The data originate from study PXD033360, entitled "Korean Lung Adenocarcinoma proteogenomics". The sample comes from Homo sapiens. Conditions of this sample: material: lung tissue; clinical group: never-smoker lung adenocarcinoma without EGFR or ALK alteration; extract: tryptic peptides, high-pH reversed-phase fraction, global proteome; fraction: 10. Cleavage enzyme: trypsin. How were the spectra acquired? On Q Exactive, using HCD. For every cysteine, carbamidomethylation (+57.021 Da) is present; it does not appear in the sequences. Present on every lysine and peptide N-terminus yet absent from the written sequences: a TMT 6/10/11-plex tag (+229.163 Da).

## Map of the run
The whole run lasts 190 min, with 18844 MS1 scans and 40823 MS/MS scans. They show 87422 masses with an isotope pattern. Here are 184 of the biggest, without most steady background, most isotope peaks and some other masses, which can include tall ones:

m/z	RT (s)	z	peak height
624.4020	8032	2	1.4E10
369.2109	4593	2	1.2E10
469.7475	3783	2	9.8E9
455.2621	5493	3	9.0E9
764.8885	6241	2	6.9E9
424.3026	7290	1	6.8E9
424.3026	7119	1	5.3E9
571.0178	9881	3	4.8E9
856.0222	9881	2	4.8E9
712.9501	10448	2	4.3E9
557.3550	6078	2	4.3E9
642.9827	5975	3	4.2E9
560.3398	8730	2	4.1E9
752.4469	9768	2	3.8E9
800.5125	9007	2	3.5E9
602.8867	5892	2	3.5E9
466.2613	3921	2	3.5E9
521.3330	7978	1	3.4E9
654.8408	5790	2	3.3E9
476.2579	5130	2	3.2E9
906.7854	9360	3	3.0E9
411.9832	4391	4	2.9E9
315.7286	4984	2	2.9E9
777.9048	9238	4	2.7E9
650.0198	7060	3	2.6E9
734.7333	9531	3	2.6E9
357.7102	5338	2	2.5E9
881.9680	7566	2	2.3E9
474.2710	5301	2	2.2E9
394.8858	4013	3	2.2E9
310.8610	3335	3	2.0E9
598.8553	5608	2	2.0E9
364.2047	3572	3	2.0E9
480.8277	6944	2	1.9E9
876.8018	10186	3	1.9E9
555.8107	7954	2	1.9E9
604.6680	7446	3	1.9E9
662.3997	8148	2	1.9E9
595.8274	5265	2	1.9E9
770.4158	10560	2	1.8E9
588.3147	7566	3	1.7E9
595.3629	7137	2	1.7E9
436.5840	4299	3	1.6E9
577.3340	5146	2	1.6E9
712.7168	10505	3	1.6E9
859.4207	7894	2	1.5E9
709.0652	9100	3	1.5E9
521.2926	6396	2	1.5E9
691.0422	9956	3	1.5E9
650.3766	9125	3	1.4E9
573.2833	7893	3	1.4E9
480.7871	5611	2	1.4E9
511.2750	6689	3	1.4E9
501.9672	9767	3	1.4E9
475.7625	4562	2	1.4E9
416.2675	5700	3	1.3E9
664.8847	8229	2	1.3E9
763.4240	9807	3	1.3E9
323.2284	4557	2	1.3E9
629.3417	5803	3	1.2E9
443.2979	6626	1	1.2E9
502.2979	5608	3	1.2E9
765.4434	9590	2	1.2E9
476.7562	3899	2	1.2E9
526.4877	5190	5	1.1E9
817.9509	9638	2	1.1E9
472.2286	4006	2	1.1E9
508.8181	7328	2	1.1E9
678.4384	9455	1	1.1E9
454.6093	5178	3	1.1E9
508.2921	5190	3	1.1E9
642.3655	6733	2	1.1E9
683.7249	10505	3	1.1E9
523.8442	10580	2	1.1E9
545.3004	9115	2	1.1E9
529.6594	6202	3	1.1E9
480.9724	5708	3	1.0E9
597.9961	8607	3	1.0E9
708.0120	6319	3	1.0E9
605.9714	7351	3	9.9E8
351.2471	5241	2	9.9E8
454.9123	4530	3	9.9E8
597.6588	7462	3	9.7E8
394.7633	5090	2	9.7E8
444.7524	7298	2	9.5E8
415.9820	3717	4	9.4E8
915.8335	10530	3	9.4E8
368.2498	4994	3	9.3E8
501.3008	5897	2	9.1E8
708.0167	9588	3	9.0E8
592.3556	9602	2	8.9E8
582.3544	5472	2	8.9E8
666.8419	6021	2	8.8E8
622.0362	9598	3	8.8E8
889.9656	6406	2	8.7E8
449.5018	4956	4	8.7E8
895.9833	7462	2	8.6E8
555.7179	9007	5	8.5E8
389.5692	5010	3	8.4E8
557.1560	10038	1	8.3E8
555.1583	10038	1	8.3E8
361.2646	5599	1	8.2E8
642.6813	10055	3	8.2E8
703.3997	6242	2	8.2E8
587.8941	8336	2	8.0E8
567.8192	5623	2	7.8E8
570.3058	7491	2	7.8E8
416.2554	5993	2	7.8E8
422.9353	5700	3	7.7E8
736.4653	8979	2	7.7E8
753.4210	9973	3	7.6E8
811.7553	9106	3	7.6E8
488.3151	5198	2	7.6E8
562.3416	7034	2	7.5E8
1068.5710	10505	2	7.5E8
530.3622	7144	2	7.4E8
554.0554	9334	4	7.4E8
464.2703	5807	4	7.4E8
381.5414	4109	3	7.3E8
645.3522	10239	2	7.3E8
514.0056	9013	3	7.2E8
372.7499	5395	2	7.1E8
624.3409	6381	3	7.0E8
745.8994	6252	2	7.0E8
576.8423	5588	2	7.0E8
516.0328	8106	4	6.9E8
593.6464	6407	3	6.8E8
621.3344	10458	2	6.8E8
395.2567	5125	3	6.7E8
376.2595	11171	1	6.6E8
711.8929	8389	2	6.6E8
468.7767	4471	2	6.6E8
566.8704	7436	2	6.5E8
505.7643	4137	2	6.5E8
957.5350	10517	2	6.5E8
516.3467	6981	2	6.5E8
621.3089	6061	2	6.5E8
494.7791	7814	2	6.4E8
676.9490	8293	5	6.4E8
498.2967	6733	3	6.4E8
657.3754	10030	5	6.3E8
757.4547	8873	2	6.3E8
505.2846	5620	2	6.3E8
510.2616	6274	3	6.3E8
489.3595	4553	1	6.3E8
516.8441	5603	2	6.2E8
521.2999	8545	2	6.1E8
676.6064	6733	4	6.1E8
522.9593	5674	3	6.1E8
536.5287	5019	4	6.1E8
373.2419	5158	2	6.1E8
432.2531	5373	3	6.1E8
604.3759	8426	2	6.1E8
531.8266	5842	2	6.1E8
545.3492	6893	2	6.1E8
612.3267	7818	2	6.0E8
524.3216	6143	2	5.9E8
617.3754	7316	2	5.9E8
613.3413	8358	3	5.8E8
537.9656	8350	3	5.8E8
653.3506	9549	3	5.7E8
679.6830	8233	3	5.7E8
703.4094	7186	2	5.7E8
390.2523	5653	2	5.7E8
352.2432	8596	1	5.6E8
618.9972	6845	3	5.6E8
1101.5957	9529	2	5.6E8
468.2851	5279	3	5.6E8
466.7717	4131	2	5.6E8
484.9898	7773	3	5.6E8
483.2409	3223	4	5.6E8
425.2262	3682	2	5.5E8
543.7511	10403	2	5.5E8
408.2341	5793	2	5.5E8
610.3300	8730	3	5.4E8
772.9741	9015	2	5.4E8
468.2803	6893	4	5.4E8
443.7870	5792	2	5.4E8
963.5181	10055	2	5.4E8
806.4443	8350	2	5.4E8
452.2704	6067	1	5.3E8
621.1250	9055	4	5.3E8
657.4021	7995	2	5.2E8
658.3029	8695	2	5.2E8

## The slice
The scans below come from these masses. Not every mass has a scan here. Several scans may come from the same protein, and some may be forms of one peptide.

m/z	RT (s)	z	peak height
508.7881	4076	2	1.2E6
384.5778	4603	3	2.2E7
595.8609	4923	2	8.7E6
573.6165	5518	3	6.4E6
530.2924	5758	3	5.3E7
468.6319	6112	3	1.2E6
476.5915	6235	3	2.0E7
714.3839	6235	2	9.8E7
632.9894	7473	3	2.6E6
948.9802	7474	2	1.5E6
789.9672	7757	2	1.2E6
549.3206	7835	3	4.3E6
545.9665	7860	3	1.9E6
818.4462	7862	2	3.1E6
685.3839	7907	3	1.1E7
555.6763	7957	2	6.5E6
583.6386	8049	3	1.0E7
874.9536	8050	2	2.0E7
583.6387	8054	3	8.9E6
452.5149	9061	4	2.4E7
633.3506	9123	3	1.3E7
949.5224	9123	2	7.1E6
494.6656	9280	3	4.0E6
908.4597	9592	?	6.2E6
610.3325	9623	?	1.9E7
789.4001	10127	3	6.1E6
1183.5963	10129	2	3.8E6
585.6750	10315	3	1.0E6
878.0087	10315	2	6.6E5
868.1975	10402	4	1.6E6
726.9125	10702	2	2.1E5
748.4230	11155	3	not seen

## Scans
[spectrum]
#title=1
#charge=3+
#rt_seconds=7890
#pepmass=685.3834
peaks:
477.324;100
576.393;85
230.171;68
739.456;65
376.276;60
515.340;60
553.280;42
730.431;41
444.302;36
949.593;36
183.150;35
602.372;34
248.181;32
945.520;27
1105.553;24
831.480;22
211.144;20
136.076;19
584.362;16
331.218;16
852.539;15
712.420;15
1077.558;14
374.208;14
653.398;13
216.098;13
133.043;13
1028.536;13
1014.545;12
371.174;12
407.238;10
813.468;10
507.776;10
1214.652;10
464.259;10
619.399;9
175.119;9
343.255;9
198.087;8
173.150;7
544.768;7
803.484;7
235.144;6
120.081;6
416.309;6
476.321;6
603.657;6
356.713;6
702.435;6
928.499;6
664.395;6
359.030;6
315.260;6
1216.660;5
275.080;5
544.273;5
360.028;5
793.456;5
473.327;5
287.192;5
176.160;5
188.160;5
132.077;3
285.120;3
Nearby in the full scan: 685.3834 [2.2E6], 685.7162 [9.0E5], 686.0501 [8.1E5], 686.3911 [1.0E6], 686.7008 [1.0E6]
Interpreted peaks: y2 at 477.324; y3 at 576.393; tag ion at 230.171; y4 at 739.456; y1 at 376.276; b3 at 515.340; b5 at 730.431; b2 at 444.302; y6 at 949.593; internal-PL-CO at 183.150; b4 at 602.372; b7 at 945.520; b8 at 1105.553; b6 at 831.480; internal-PL at 211.144; immonium Y at 136.076; b4-H2O at 584.362; b1 at 331.218; y5 at 852.539; b5-H2O at 712.420; a8 at 1077.558; internal-PLY at 374.208; internal-SQ at 216.098; immonium C(cam) at 133.043; internal-CPL at 371.174; b6-H2O at 813.468; internal-SQ-H2O at 198.087; a6 at 803.484; a2 at 416.309; a5 at 702.435; b7-NH3 at 928.499; internal-NC at 275.080
Potential peptides:
* TIASQTNCPLYVTK (0.99)

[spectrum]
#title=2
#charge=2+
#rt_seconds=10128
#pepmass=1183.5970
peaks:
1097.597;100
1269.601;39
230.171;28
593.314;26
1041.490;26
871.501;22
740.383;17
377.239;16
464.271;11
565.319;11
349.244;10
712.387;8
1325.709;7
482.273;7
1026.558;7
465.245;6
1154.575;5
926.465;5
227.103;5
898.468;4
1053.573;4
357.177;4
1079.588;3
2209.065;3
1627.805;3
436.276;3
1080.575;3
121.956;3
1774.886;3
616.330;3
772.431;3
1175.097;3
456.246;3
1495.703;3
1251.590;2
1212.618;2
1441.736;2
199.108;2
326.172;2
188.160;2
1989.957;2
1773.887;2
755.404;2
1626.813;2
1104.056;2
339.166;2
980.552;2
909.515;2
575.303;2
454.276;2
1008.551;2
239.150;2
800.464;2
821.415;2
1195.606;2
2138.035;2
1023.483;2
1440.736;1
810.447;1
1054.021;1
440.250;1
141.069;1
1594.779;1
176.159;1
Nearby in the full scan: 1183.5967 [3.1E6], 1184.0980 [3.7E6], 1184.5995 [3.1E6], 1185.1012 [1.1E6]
Interpreted peaks: y11 at 1097.597; b8 at 1269.601; tag ion at 230.171; b3 at 593.314; b6 at 1041.490; y9 at 871.501; b4 at 740.383; b1 at 377.239; b2 at 464.271; a3 at 565.319; a1 at 349.244; a4 at 712.387; y13 at 1325.709; internal-PEVR at 482.273; b7 at 1154.575; b5 at 926.465; internal-PE at 227.103; a5 at 898.468; internal-PTSA at 357.177; y11-H2O at 1079.588; y15 isotope at 1627.805; a2 at 436.276; y11-NH3 at 1080.575; y16 isotope at 1774.886; y7 at 616.330; y8 at 772.431; internal-PTSAV at 456.246; b10 at 1495.703; b8-H2O at 1251.590; y12 at 1212.618; y14 isotope at 1441.736; internal-PT at 199.108; internal-LDP at 326.172; y18 at 1989.957; y16 at 1773.887; y8-NH3 at 755.404; y15 at 1626.813; b3-H2O at 575.303; internal-VRPT at 454.276; y12-NH3 at 1195.606; b6-H2O at 1023.483; y14 at 1440.736; b16²⁺ at 1054.021; b11 at 1594.779
Potential peptides:
* FSEFWDLDPEVRPTSAVAA (0.99)

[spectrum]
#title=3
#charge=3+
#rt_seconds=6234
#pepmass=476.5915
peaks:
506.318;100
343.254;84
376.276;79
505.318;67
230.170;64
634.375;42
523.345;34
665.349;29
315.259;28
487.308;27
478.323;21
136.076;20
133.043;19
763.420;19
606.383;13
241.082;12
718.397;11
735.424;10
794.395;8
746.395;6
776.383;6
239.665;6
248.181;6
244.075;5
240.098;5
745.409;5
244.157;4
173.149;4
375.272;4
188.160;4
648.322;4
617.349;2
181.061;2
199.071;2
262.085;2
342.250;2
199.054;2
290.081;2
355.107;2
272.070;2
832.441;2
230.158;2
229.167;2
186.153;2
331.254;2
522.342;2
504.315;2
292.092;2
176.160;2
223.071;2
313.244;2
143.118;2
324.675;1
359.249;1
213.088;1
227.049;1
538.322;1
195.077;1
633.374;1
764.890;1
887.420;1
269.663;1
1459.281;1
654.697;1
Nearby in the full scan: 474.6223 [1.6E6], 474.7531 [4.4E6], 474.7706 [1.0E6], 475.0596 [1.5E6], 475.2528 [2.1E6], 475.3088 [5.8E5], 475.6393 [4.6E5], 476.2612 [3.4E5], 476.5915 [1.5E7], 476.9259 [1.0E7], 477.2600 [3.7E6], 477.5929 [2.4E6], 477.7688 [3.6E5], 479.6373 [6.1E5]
Interpreted peaks: b2 at 506.318; b1 at 343.254; y1 at 376.276; y2 at 505.318; tag ion at 230.170; b3 at 634.375; y3 at 665.349; a1 at 315.259; y2-H2O at 487.308; a2 at 478.323; immonium Y at 136.076; immonium C(cam) at 133.043; b4 at 763.420; a3 at 606.383; a4 at 735.424; y4 at 794.395; b4-NH3 at 746.395; y4-H2O at 776.383; b4-H2O at 745.409; y2-H2O²⁺ at 244.157; y3-NH3 at 648.322; b3-NH3 at 617.349; internal-EC-CO at 262.085; internal-EC at 290.081; internal-EC-H2O at 272.070; y1-NH3 at 359.249
Potential peptides:
* LYQECEK (0.99)

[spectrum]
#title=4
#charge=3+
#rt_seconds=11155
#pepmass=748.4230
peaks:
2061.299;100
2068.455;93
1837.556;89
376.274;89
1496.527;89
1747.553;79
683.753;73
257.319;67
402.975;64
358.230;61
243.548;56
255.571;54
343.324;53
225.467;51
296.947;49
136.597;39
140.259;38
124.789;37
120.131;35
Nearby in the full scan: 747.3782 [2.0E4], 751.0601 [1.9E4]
Interpreted peaks: nothing assigned
Potential peptides: no reliable match

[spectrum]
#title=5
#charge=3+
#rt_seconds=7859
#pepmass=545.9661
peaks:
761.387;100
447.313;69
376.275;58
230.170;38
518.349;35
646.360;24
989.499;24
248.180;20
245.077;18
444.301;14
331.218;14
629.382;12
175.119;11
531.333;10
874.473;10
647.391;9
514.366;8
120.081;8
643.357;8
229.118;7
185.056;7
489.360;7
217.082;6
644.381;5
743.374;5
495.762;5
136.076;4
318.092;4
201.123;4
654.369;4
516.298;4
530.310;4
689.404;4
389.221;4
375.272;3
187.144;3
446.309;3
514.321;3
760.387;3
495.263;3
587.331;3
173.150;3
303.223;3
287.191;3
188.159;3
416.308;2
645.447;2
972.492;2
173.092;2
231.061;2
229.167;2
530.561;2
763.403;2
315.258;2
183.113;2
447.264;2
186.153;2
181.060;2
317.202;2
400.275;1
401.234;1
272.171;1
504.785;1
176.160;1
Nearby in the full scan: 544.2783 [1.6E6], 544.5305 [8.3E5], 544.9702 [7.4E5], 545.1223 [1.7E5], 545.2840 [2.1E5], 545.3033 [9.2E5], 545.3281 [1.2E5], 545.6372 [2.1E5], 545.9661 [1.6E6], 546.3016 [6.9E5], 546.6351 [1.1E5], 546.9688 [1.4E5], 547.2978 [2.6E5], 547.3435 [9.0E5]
Interpreted peaks: b5 at 761.387; y2 at 447.313; y1 at 376.275; tag ion at 230.170; y3 at 518.349; b4 at 646.360; b7 at 989.499; internal-DE at 245.077; b2 at 444.301; b1 at 331.218; y4-H2O at 629.382; b3 at 531.333; b6 at 874.473; y4 at 647.391; internal-DL at 229.118; internal-DE-CO at 217.082; b5-H2O at 743.374; internal-SDD at 318.092; internal-LS at 201.123; a1 at 303.223; a2 at 416.308; internal-DD at 231.061; internal-LS-H2O at 183.113
Potential peptides:
* TLSDDLDEAAK (0.99)

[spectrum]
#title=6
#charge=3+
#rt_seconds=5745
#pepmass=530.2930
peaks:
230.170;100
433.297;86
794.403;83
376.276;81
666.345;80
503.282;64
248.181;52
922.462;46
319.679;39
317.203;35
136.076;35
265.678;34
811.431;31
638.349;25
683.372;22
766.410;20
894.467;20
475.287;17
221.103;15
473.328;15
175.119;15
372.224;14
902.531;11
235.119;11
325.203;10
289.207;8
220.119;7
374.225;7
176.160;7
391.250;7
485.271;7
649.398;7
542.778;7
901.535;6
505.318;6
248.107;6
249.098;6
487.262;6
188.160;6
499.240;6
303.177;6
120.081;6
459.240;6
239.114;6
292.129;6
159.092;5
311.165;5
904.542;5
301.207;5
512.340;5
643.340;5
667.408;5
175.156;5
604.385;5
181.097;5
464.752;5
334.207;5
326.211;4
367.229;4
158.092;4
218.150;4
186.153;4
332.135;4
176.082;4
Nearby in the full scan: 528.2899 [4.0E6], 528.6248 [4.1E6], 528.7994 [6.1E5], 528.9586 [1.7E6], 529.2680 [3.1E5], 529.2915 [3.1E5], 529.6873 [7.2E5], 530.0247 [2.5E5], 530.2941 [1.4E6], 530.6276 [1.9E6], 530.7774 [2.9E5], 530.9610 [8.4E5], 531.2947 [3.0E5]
Interpreted peaks: tag ion at 230.170; y2 at 433.297; b4 at 794.403; y1 at 376.276; b3 at 666.345; b2 at 503.282; b5 at 922.462; b1 at 317.203; immonium Y at 136.076; y3²⁺ at 265.678; a3 at 638.349; a4 at 766.410; a5 at 894.467; a2 at 475.287; internal-HP at 235.119; a1 at 289.207; b2-H2O at 485.271; y4-H2O at 649.398; internal-YQ at 292.129; immonium W at 159.092; y3-H2O at 512.340; y4 at 667.408; y4²⁺ at 334.207
Potential peptides:
* SWYQQHPGK (0.99)

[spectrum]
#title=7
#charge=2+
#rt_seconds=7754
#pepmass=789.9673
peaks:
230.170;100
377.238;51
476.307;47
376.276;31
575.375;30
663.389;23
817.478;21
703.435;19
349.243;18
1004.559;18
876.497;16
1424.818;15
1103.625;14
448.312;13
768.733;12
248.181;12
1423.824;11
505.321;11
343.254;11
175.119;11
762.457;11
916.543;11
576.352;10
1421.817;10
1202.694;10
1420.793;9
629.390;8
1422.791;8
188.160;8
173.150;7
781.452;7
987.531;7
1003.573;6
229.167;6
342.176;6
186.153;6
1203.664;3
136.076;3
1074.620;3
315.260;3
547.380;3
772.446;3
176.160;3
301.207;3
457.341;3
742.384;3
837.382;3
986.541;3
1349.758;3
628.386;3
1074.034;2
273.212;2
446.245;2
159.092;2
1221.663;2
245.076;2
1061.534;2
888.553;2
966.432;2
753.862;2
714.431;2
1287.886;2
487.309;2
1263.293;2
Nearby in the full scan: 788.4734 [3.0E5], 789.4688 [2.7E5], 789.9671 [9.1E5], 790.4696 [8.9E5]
Interpreted peaks: tag ion at 230.170; b1 at 377.238; b2 at 476.307; y1 at 376.276; b3 at 575.375; y4 at 663.389; b5 at 817.478; b4 at 703.435; a1 at 349.243; y7 at 1004.559; y6 at 876.497; y8 at 1103.625; a2 at 448.312; y2 at 505.321; y5 at 762.457; b6 at 916.543; y3 at 576.352; y9 at 1202.694; precursor-NH3²⁺ at 781.452; y7-NH3 at 987.531; b7 at 1003.573; internal-VQN at 342.176; b9 at 1203.664; b8 at 1074.620; a3 at 547.380; b7-NH3 at 986.541; a6 at 888.553; y2-H2O at 487.309
Potential peptides:
* FVVQNVSAQ(deam)K (0.99)

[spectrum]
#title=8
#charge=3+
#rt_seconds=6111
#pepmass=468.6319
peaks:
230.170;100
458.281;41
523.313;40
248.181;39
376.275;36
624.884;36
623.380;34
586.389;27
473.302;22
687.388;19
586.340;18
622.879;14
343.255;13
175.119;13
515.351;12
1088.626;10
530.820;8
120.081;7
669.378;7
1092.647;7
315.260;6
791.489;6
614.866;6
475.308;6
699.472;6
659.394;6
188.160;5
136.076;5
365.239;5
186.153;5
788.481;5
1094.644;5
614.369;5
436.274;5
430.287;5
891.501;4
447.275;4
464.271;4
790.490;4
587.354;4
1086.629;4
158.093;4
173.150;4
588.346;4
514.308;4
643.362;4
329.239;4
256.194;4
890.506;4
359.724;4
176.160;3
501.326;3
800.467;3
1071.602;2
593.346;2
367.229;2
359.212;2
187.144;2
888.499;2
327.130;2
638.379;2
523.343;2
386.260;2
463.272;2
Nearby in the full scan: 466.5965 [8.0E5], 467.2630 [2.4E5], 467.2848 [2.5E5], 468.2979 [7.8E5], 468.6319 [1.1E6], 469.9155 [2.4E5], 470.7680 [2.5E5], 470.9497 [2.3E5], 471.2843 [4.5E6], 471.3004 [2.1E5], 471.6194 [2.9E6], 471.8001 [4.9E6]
Interpreted peaks: tag ion at 230.170; b2 at 458.281; y1 at 376.275; y3-NH3 at 586.389; y6²⁺ at 473.302; b4 at 687.388; b3 at 586.340; b1 at 343.255; y2-NH3 at 515.351; y7²⁺ at 530.820; b4-H2O at 669.378; a1 at 315.260; y4-NH3 at 699.472; a4 at 659.394; a2 at 430.287; b7²⁺ at 514.308; b5 at 800.467
Potential peptides:
* LDQTIARK at M+1 (0.99)

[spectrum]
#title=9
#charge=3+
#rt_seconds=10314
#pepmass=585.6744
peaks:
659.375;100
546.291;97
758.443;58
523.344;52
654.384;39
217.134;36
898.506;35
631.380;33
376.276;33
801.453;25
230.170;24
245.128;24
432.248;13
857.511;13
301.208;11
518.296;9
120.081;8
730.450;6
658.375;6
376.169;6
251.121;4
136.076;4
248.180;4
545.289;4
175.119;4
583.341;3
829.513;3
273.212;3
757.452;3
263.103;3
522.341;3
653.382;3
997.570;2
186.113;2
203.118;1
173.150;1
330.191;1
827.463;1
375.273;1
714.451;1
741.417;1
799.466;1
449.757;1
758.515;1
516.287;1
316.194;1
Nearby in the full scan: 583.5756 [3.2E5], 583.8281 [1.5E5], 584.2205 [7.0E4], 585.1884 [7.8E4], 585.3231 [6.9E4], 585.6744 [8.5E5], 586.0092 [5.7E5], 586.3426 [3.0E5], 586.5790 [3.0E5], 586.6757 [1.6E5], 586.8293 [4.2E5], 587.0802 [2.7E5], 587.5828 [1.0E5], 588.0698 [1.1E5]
Interpreted peaks: b4 at 659.375; b3 at 546.291; b5 at 758.443; y2 at 523.344; y3 at 654.384; internal-PF-CO at 217.134; y5 at 898.506; a4 at 631.380; y1 at 376.276; y4 at 801.453; tag ion at 230.170; internal-PF at 245.128; b2 at 432.248; b6 at 857.511; b1 at 301.208; a3 at 518.296; immonium F at 120.081; a5 at 730.450; internal-PFM at 376.169; a6 at 829.513; a1 at 273.212; y6 at 997.570; b5-NH3 at 741.417; y5²⁺ at 449.757
Potential peptides:
* AMNIVVPFMFK (0.99)

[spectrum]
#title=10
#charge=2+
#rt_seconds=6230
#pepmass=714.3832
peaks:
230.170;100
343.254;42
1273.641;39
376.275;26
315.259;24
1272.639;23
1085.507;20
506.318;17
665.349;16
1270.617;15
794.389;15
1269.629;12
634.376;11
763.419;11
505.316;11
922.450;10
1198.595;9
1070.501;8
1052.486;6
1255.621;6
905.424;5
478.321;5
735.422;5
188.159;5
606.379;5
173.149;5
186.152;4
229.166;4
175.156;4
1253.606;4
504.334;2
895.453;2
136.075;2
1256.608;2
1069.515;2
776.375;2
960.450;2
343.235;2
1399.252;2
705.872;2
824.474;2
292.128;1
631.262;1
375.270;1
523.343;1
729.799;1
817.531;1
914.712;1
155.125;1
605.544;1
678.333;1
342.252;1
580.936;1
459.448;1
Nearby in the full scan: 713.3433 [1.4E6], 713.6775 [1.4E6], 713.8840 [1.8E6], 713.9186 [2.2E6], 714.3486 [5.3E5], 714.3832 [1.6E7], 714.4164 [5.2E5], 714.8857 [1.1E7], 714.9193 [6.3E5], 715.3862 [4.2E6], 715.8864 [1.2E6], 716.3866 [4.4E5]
Same neutral mass as scan 3, at another charge and at about the same time. Shared peaks include that scan's b1, b2, b3, b4, y1, y2, y3 and y4.
Interpreted peaks: tag ion at 230.170; b1 at 343.254; y1 at 376.275; a1 at 315.259; y6 at 1085.507; b2 at 506.318; y3 at 665.349; y4 at 794.389; b3 at 634.376; b4 at 763.419; y2 at 505.316; y5 at 922.450; b6 at 1052.486; a2 at 478.321; a4 at 735.422; a3 at 606.379; immonium Y at 136.075; y4-H2O at 776.375; precursor-NH3²⁺ at 705.872; internal-YQ at 292.128
Potential peptides:
* LYQECEK (0.99)

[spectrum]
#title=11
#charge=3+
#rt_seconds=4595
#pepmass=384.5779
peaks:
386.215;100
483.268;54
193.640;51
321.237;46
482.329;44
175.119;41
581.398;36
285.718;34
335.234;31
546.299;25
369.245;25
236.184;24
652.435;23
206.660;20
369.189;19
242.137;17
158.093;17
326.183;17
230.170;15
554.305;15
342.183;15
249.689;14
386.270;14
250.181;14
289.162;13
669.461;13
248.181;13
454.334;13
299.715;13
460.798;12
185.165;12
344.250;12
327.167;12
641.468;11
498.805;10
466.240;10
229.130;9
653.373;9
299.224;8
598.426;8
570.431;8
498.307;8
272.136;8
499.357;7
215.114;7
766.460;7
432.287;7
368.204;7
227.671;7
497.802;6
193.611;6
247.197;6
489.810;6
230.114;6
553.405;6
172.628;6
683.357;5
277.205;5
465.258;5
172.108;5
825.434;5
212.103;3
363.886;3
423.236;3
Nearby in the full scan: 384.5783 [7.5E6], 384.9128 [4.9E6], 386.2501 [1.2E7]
Interpreted peaks: y4 at 386.215; y5 at 483.268; b1²⁺ at 193.640; b2-NH3 at 482.329; y1 at 175.119; b3-NH3 at 581.398; b4²⁺ at 335.234; b4-NH3 at 652.435; y4-NH3 at 369.189; y5²⁺ at 242.137; y1-NH3 at 158.093; tag ion at 230.170; y6 at 554.305; b1 at 386.270; b2²⁺ at 250.181; y3 at 289.162; b4 at 669.461; b3²⁺ at 299.715; b7²⁺ at 460.798; a4 at 641.468; y5-NH3 at 466.240; y7 at 653.373; b3 at 598.426; a3 at 570.431; y3-NH3 at 272.136; b2 at 499.357; y2-NH3 at 215.114; y8 at 766.460; b6²⁺ at 432.287; y4-H2O at 368.204; y4²⁺ at 193.611; internal-PGG at 212.103
Potential peptides:
* RIVAPPGGR (0.99)

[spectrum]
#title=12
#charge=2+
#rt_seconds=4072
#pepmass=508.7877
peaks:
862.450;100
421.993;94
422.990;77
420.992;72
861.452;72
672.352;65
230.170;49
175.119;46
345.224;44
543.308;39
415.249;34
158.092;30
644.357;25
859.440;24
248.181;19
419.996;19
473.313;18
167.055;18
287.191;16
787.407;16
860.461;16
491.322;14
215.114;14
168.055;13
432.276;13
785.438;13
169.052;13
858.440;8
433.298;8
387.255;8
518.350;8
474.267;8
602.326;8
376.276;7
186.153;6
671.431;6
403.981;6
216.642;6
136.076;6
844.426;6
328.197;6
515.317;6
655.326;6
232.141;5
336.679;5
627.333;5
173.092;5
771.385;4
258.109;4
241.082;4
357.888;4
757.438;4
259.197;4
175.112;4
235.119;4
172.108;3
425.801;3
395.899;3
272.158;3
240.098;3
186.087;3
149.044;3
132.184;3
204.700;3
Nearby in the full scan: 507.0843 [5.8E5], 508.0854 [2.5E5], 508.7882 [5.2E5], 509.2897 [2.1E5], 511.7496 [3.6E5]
Interpreted peaks: b4 at 672.352; tag ion at 230.170; y1 at 175.119; y3 at 345.224; b3 at 543.308; b2 at 415.249; y1-NH3 at 158.092; a4 at 644.357; b1 at 287.191; y2-NH3 at 215.114; b5 at 785.438; a2 at 387.255; y4 at 474.267; y5 at 602.326; y3-NH3 at 328.197; a3 at 515.317; b4-NH3 at 655.326; y2 at 232.141; a5 at 757.438; a1 at 259.197
Potential peptides:
* GQQELGR (0.99)

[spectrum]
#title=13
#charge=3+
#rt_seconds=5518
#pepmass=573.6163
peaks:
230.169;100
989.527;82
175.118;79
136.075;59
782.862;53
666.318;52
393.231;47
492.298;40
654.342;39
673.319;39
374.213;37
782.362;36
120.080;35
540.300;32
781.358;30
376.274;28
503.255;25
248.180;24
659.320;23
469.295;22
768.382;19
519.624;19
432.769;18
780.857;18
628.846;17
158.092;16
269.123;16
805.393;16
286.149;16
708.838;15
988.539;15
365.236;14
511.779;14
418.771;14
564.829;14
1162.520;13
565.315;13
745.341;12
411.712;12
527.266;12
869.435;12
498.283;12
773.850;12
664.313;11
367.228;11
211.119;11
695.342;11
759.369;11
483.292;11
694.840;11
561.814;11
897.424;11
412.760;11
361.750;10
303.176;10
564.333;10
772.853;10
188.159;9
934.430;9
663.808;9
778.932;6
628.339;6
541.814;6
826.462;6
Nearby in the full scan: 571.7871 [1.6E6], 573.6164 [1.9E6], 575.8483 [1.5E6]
Interpreted peaks: tag ion at 230.169; y1 at 175.118; immonium Y at 136.075; y5 at 666.318; b1 at 393.231; b3 at 654.342; b8²⁺ at 673.319; y3 at 374.213; immonium F at 120.080; b2 at 540.300; y4 at 503.255; b4 at 768.382; y1-NH3 at 158.092; y6-NH3 at 805.393; y2-NH3 at 286.149; b9²⁺ at 708.838; a1 at 365.236; y9-NH3 at 1162.520; y6²⁺ at 411.712; b6²⁺ at 527.266; a5 at 869.435; b8-H2O²⁺ at 664.313; b5 at 897.424; y2 at 303.176; y7-NH3 at 934.430; y10²⁺ at 663.808
Potential peptides:
* YFNNERYEAQR (0.90)

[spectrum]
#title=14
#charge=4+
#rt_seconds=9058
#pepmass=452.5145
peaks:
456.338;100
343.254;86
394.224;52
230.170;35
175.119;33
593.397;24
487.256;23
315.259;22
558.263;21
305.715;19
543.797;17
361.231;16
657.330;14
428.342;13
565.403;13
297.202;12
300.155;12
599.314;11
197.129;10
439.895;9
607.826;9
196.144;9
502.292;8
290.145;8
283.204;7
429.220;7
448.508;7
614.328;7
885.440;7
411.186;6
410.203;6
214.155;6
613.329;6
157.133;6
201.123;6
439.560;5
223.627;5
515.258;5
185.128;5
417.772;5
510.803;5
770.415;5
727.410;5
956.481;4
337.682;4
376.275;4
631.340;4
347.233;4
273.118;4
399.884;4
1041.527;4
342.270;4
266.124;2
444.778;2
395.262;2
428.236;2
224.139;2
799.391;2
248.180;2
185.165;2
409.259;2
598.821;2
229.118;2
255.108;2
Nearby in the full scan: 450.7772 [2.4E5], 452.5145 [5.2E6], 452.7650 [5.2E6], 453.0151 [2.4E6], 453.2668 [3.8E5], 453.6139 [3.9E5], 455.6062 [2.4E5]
Interpreted peaks: b2 at 456.338; b1 at 343.254; y6²⁺ at 394.224; tag ion at 230.170; y1 at 175.119; b3 at 593.397; y8²⁺ at 487.256; a1 at 315.259; y4-NH3 at 558.263; y9²⁺ at 543.797; b4²⁺ at 361.231; y5-NH3 at 657.330; a2 at 428.342; a3 at 565.403; b3²⁺ at 297.202; internal-LAD at 300.155; y10-NH3²⁺ at 599.314; y10²⁺ at 607.826; b7-NH3²⁺ at 502.292; y2 at 290.145; y3-NH3 at 429.220; y7-NH3 at 885.440; internal-LA-CO at 157.133; internal-DL-CO at 201.123; y3²⁺ at 223.627; internal-LA at 185.128; b5²⁺ at 417.772; b7²⁺ at 510.803; y6-NH3 at 770.415; y8-NH3 at 956.481; y5²⁺ at 337.682; y2-NH3 at 273.118; internal-HQ at 266.124; b6-NH3²⁺ at 444.778; y3-H2O at 428.236; b5-NH3²⁺ at 409.259; y10-H2O²⁺ at 598.821; internal-DL at 229.118
Potential peptides:
* LLHQLADLVERDR (0.99)

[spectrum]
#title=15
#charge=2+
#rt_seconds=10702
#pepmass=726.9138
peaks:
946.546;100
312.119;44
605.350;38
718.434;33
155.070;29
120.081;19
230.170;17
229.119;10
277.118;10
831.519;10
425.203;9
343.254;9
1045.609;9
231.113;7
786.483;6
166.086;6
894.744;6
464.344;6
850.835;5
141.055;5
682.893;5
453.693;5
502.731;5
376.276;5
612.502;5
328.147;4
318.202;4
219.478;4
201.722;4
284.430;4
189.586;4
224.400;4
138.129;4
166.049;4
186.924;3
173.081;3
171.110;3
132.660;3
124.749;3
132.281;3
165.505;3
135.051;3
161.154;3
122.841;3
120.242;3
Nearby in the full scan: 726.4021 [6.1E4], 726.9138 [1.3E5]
Interpreted peaks: b6 at 946.546; b3 at 605.350; b4 at 718.434; immonium F at 120.081; tag ion at 230.170; internal-DL at 229.119; y2-H2O at 277.118; b5 at 831.519; b1 at 343.254; b7 at 1045.609; y1 at 166.086
Potential peptides:
* LFDLLDVLEF (0.99)

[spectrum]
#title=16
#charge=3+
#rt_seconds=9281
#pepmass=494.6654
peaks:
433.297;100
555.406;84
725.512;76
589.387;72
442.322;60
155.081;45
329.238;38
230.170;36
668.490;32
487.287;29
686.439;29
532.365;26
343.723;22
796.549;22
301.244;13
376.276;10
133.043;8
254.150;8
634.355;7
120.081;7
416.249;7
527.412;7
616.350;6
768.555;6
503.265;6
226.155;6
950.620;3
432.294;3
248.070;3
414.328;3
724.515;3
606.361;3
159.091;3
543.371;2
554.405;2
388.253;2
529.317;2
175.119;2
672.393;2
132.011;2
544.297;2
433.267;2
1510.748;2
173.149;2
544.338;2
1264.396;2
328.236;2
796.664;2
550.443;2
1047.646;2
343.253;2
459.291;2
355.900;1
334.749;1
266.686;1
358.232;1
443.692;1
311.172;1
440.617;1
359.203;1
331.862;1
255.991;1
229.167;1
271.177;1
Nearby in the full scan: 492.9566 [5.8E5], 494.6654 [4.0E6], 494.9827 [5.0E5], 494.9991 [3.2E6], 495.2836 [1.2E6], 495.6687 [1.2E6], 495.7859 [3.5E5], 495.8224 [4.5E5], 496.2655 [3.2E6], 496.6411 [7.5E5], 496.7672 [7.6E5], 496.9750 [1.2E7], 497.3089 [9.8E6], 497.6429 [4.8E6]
Interpreted peaks: y2 at 433.297; b3 at 555.406; b5 at 725.512; y4 at 589.387; b2 at 442.322; internal-PG at 155.081; b1 at 329.238; tag ion at 230.170; b4 at 668.490; y5 at 686.439; y3 at 532.365; y5²⁺ at 343.723; b6 at 796.549; a1 at 301.244; y1 at 376.276; internal-PGV at 254.150; a3 at 527.412; a6 at 768.555; b8 at 950.620; a2 at 414.328; y3²⁺ at 266.686; internal-PGVG at 311.172
Potential peptides:
* VLLLGAPGVGK (0.99)

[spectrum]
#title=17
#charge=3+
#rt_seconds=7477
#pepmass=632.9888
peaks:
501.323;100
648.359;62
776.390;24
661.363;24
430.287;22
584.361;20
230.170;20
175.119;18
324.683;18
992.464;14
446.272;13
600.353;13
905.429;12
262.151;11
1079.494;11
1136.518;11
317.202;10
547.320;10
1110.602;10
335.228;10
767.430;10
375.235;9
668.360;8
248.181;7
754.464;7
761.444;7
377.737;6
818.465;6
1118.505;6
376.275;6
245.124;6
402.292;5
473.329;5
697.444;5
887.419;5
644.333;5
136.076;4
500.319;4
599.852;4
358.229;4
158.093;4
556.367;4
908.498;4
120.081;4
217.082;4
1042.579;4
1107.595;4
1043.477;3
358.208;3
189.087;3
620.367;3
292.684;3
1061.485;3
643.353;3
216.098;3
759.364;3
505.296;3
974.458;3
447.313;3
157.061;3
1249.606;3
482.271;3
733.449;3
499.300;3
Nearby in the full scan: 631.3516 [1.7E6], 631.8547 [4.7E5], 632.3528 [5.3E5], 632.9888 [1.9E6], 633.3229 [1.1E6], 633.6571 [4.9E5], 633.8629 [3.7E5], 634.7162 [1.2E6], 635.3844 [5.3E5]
Interpreted peaks: b3 at 501.323; b4 at 648.359; y7 at 776.390; y6 at 661.363; b2 at 430.287; b4-CH4SO at 584.361; tag ion at 230.170; y1 at 175.119; y9 at 992.464; y4 at 446.272; y8 at 905.429; y2 at 262.151; y10 at 1079.494; y11 at 1136.518; b1 at 317.202; y5 at 547.320; y3 at 375.235; b6-CH4SO at 754.464; b5 at 761.444; b6 at 818.465; y11-H2O at 1118.505; y2-NH3 at 245.124; a2 at 402.292; a3 at 473.329; b5-CH4SO at 697.444; y8-H2O at 887.419; y6-NH3 at 644.333; y1-NH3 at 158.093; internal-SE at 217.082; y3-NH3 at 358.208; internal-SE-CO at 189.087; a4 at 620.367; y10-H2O at 1061.485; y6-H2O at 643.353; internal-NT at 216.098; y7-NH3 at 759.364; y9-H2O at 974.458; y12 at 1249.606; a5 at 733.449
Potential peptides:
* SLAM(ox)LGSSEDNTALSR (0.99)

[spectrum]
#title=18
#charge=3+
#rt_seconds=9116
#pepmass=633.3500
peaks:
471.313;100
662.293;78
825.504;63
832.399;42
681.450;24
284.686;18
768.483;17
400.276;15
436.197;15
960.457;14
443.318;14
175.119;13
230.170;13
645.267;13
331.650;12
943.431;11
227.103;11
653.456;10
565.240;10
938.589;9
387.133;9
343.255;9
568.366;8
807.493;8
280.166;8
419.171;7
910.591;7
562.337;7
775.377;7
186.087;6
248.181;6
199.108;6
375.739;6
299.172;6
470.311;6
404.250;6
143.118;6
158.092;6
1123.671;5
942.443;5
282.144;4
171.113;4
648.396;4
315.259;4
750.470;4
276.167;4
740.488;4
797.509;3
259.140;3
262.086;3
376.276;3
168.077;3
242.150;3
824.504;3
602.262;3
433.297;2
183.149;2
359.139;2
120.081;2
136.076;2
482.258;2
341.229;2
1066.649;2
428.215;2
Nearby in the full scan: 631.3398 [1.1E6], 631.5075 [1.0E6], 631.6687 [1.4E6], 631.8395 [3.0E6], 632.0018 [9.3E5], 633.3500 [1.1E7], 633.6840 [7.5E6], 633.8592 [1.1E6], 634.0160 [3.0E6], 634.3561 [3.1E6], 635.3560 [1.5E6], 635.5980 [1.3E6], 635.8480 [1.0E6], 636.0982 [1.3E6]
Interpreted peaks: b3 at 471.313; y5 at 662.293; b7 at 825.504; y7 at 832.399; b5 at 681.450; b6 at 768.483; b2 at 400.276; y3 at 436.197; y8 at 960.457; a3 at 443.318; y1 at 175.119; tag ion at 230.170; y5-NH3 at 645.267; y5²⁺ at 331.650; y8-NH3 at 943.431; internal-PE at 227.103; a5 at 653.456; y4 at 565.240; b8 at 938.589; internal-PEC at 387.133; b1 at 343.255; b4 at 568.366; b7-H2O at 807.493; y3-NH3 at 419.171; a8 at 910.591; y6 at 775.377; internal-QG at 186.087; internal-PE-CO at 199.108; internal-GLQ at 299.172; internal-GL-CO at 143.118; y1-NH3 at 158.092; b10 at 1123.671; y8-H2O at 942.443; internal-GL at 171.113; a1 at 315.259; b6-H2O at 750.470; y2 at 276.167; a6 at 740.488; a7 at 797.509; y2-NH3 at 259.140; internal-CT at 262.086; internal-LQ at 242.150; b9 at 1066.649
Potential peptides:
* LGAPLSGLQGLPECTR (0.99)

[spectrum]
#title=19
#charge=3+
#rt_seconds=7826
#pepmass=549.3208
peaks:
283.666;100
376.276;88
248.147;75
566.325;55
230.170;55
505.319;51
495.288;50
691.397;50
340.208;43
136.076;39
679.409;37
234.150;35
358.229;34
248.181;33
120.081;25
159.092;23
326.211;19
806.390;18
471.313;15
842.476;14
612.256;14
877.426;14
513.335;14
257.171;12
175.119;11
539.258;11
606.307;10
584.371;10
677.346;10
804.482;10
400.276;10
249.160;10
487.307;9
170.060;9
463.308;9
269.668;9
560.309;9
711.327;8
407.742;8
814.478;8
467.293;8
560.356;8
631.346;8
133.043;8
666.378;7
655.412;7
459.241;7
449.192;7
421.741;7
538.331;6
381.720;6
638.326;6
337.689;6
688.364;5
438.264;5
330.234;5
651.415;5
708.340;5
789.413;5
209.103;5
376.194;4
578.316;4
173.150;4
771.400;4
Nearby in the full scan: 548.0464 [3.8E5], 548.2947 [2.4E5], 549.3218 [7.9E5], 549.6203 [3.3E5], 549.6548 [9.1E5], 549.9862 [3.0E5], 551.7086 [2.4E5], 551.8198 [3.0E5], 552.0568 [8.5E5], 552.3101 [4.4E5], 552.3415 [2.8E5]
Interpreted peaks: b3²⁺ at 283.666; y1 at 376.276; b2²⁺ at 248.147; b3 at 566.325; tag ion at 230.170; y2 at 505.319; b2 at 495.288; y3 at 691.397; b4²⁺ at 340.208; immonium Y at 136.076; b4 at 679.409; b1 at 358.229; immonium W at 159.092; b5 at 842.476; y4 at 804.482; y2-H2O at 487.307; a5 at 814.478; a2 at 467.293; b5²⁺ at 421.741; a3 at 538.331; y3-NH3²⁺ at 337.689; a1 at 330.234; a4 at 651.415; internal-HA at 209.103
Potential peptides:
* QHALYIWEK (0.99)

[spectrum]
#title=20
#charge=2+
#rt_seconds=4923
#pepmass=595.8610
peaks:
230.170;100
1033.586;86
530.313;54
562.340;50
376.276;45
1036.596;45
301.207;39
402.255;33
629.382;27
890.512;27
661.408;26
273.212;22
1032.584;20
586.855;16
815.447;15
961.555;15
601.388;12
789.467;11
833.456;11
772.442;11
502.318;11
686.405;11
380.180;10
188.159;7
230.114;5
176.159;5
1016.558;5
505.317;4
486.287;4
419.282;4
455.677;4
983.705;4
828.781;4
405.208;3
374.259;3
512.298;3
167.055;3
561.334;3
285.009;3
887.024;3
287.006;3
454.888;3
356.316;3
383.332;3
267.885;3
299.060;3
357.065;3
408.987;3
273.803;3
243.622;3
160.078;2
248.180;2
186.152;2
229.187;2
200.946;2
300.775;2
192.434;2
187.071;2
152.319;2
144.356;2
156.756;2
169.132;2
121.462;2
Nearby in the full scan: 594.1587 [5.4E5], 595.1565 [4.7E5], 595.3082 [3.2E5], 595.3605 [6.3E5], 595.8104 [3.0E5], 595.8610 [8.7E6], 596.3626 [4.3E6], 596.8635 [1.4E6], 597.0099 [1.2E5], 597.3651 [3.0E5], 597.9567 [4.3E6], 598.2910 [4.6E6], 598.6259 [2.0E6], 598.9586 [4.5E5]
Interpreted peaks: tag ion at 230.170; b3 at 530.313; y3 at 562.340; y1 at 376.276; b1 at 301.207; b2 at 402.255; b4 at 629.382; y6 at 890.512; y4 at 661.408; a1 at 273.212; precursor-H2O²⁺ at 586.855; b6 at 815.447; a4 at 601.388; y5 at 789.467; y5-NH3 at 772.442; a3 at 502.318; b5 at 686.405; internal-TQ at 230.114; y2 at 505.317; a2 at 374.259; b3-H2O at 512.298; internal-GE at 187.071
Potential peptides:
* ATQVGEK (0.99)

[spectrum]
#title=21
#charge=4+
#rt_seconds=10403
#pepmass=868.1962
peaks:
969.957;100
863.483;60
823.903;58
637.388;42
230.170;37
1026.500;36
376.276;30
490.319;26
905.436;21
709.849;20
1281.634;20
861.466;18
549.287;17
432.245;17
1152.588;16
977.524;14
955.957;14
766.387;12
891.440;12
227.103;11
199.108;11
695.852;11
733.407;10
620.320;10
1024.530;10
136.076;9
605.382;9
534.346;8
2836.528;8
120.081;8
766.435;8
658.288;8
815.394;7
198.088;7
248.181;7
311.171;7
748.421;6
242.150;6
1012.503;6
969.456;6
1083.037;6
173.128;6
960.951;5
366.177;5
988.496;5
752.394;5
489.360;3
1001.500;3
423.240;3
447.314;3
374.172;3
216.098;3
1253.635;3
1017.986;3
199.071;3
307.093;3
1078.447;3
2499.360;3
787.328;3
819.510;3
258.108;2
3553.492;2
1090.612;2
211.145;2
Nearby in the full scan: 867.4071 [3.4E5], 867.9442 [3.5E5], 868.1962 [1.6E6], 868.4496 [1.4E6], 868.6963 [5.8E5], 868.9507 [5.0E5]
Interpreted peaks: b14²⁺ at 969.957; y5 at 863.483; b12²⁺ at 823.903; y3 at 637.388; tag ion at 230.170; b15²⁺ at 1026.500; y1 at 376.276; y2 at 490.319; b13²⁺ at 905.436; b10²⁺ at 709.849; b9 at 1281.634; b6 at 861.466; b3 at 549.287; y5²⁺ at 432.245; b8 at 1152.588; y6 at 977.524; b11²⁺ at 766.387; internal-PE at 227.103; internal-PE-CO at 199.108; b5 at 733.407; b4 at 620.320; b7 at 1024.530; immonium Y at 136.076; immonium F at 120.081; y4 at 766.435; b12-NH3²⁺ at 815.394; internal-QS-H2O at 198.088; y4-H2O at 748.421; internal-LQ at 242.150; b16²⁺ at 1083.037; b14-H2O²⁺ at 960.951; internal-HLD at 366.177; y5-H2O²⁺ at 423.240; internal-PEF at 374.172; internal-QS at 216.098; a9 at 1253.635; b15-NH3²⁺ at 1017.986; internal-QE at 258.108; y7 at 1090.612
Potential peptides:
* GFDALQYQEHLDYEIIQSLNPEFNK (0.99)

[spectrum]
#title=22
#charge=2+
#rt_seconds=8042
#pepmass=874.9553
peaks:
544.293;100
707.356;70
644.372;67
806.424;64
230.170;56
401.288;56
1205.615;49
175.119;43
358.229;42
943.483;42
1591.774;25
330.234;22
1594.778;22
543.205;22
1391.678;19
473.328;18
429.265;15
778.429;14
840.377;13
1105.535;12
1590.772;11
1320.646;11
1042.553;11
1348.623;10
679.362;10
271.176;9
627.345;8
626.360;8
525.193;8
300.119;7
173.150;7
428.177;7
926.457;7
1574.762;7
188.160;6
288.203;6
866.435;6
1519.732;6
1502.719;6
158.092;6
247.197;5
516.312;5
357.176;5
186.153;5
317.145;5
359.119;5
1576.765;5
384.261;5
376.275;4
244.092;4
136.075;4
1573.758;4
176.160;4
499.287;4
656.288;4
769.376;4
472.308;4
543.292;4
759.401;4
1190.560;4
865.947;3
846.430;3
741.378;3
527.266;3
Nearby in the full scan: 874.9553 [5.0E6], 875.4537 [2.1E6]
Interpreted peaks: b3 at 544.293; b4 at 707.356; y5 at 644.372; b5 at 806.424; tag ion at 230.170; y3 at 401.288; y10 at 1205.615; y1 at 175.119; b1 at 358.229; y8 at 943.483; a1 at 330.234; internal-PSDQD at 543.205; y12 at 1391.678; b2 at 429.265; a5 at 778.429; b8 at 1105.535; y11 at 1320.646; y9 at 1042.553; b10 at 1348.623; a4 at 679.362; y2-NH3 at 271.176; y5-NH3 at 627.345; y5-H2O at 626.360; internal-PSD at 300.119; internal-PSDQ at 428.177; y8-NH3 at 926.457; y2 at 288.203; precursor-NH3²⁺ at 866.435; y1-NH3 at 158.092; y4 at 516.312; internal-QDL at 357.176; internal-DQD at 359.119; y3-NH3 at 384.261; internal-DQ at 244.092; immonium Y at 136.075; y4-NH3 at 499.287; internal-PSDQDL at 656.288; y6 at 759.401; precursor-H2O²⁺ at 865.947; y7 at 846.430; b3-NH3 at 527.266
Potential peptides:
* QADYVPSDQDLLR (0.99)

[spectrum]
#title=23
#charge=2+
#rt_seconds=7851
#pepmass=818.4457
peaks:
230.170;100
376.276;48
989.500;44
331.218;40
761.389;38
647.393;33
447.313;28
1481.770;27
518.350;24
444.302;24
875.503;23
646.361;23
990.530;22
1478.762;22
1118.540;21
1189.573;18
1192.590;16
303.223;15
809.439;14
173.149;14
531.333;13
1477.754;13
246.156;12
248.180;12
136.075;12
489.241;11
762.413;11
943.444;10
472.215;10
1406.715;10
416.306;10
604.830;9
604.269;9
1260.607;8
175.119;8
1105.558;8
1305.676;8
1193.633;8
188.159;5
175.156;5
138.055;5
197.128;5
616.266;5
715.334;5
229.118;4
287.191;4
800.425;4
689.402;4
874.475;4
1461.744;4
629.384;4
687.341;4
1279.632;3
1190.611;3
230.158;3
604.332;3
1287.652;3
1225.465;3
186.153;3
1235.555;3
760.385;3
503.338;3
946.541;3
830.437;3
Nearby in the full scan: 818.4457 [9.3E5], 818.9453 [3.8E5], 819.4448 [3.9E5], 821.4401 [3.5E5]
Same neutral mass as scan 5, at another charge and at about the same time. Shared peaks include that scan's b4, b5, b6, b7, y1, y2, y3 and y4.
Interpreted peaks: tag ion at 230.170; y1 at 376.276; b7 at 989.500; b1 at 331.218; b5 at 761.389; y4 at 647.393; y2 at 447.313; y3 at 518.350; b2 at 444.302; y6 at 875.503; b4 at 646.361; y7 at 990.530; b8 at 1118.540; b9 at 1189.573; y9 at 1192.590; a1 at 303.223; precursor-H2O²⁺ at 809.439; b3 at 531.333; y5 at 762.413; a2 at 416.306; b10 at 1260.607; y8 at 1105.558; y10 at 1305.676; internal-DL at 229.118; b6 at 874.475; y4-H2O at 629.384; y10-H2O at 1287.652; a3 at 503.338
Potential peptides:
* TLSDDLDEAAK (0.99)

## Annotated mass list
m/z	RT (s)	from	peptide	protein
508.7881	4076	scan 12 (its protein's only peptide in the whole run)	GQQELGR	DZIP1L (rests on one peptide)
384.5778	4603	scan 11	RIVAPPGGR	DPYSL3 (or a close relative)
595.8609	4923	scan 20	ATQVGEK	VASP
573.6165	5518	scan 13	YFNNERYEAQR	ABCB7
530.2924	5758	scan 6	SWYQQHPGK	IGLV2-11 (or a close relative)
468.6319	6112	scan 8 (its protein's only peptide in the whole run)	LDQTIARK at M+1	SMARCD2 (rests on one peptide)
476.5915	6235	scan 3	LYQECEK	HSPH1 (or a close relative)
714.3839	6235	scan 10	LYQECEK	HSPH1 (or a close relative)
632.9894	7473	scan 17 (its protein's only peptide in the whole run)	SLAM(ox)LGSSEDNTALSR	SNX1 (rests on one peptide)
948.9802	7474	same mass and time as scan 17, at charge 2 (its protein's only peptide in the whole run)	SLAM(ox)LGSSEDNTALSR	SNX1 (rests on one peptide)
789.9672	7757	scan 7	FVVQNVSAQ(deam)K	HSPH1
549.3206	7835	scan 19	QHALYIWEK	RBBP5
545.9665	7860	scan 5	TLSDDLDEAAK	NAT10
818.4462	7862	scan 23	TLSDDLDEAAK	NAT10
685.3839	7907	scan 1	TIASQTNCPLYVTK	DPYSL3 (or a close relative)
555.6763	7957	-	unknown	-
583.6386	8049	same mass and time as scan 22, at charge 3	QADYVPSDQDLLR	GNAS
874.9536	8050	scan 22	QADYVPSDQDLLR	GNAS
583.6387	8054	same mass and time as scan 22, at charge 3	QADYVPSDQDLLR	GNAS
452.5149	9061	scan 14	LLHQLADLVERDR	ALDH1A3
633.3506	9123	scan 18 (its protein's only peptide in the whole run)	LGAPLSGLQGLPECTR	PDLIM4 (rests on one peptide)
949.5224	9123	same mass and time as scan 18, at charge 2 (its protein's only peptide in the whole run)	LGAPLSGLQGLPECTR	PDLIM4 (rests on one peptide)
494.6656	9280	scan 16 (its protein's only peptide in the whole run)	VLLLGAPGVGK	RRAD (rests on one peptide)
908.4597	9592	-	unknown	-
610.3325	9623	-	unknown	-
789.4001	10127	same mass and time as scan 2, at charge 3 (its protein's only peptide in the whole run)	FSEFWDLDPEVRPTSAVAA	APOC3 (rests on one peptide)
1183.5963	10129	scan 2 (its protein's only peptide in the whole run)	FSEFWDLDPEVRPTSAVAA	APOC3 (rests on one peptide)
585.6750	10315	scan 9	AMNIVVPFMFK	ABCB7
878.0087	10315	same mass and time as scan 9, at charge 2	AMNIVVPFMFK	ABCB7
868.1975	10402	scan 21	GFDALQYQEHLDYEIIQSLNPEFNK	NAT10
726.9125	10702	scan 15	LFDLLDVLEF	DDX39A (or a close relative)
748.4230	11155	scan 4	unknown	-

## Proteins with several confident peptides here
- Scans 1 and 11: 2 peptides of Isoform LCRMP-4 of Dihydropyrimidinase-related protein 3 (DPYSL3, Q14195-2). These scans cover residues 355-368 and 669-677 of its 684 residues. Each could also come from a close relative.
- Scans 3, 7 and 10: 2 peptides of Heat shock protein 105 kDa (HSPH1, Q92598). These scans cover residues 266-272 and 462-471 of its 858 residues. 1 of the peptides could also come from a close relative.
- Scans 5, 21 and 23: 2 peptides of RNA cytidine acetyltransferase (NAT10, Q9H0A0). These scans cover residues 329-353 and 932-942 of its 1025 residues.
- Scans 9 and 13: 2 peptides of Iron-sulfur clusters transporter ABCB7, mitochondrial (ABCB7, O75027). These scans cover residues 152-162 and 345-355 of its 752 residues.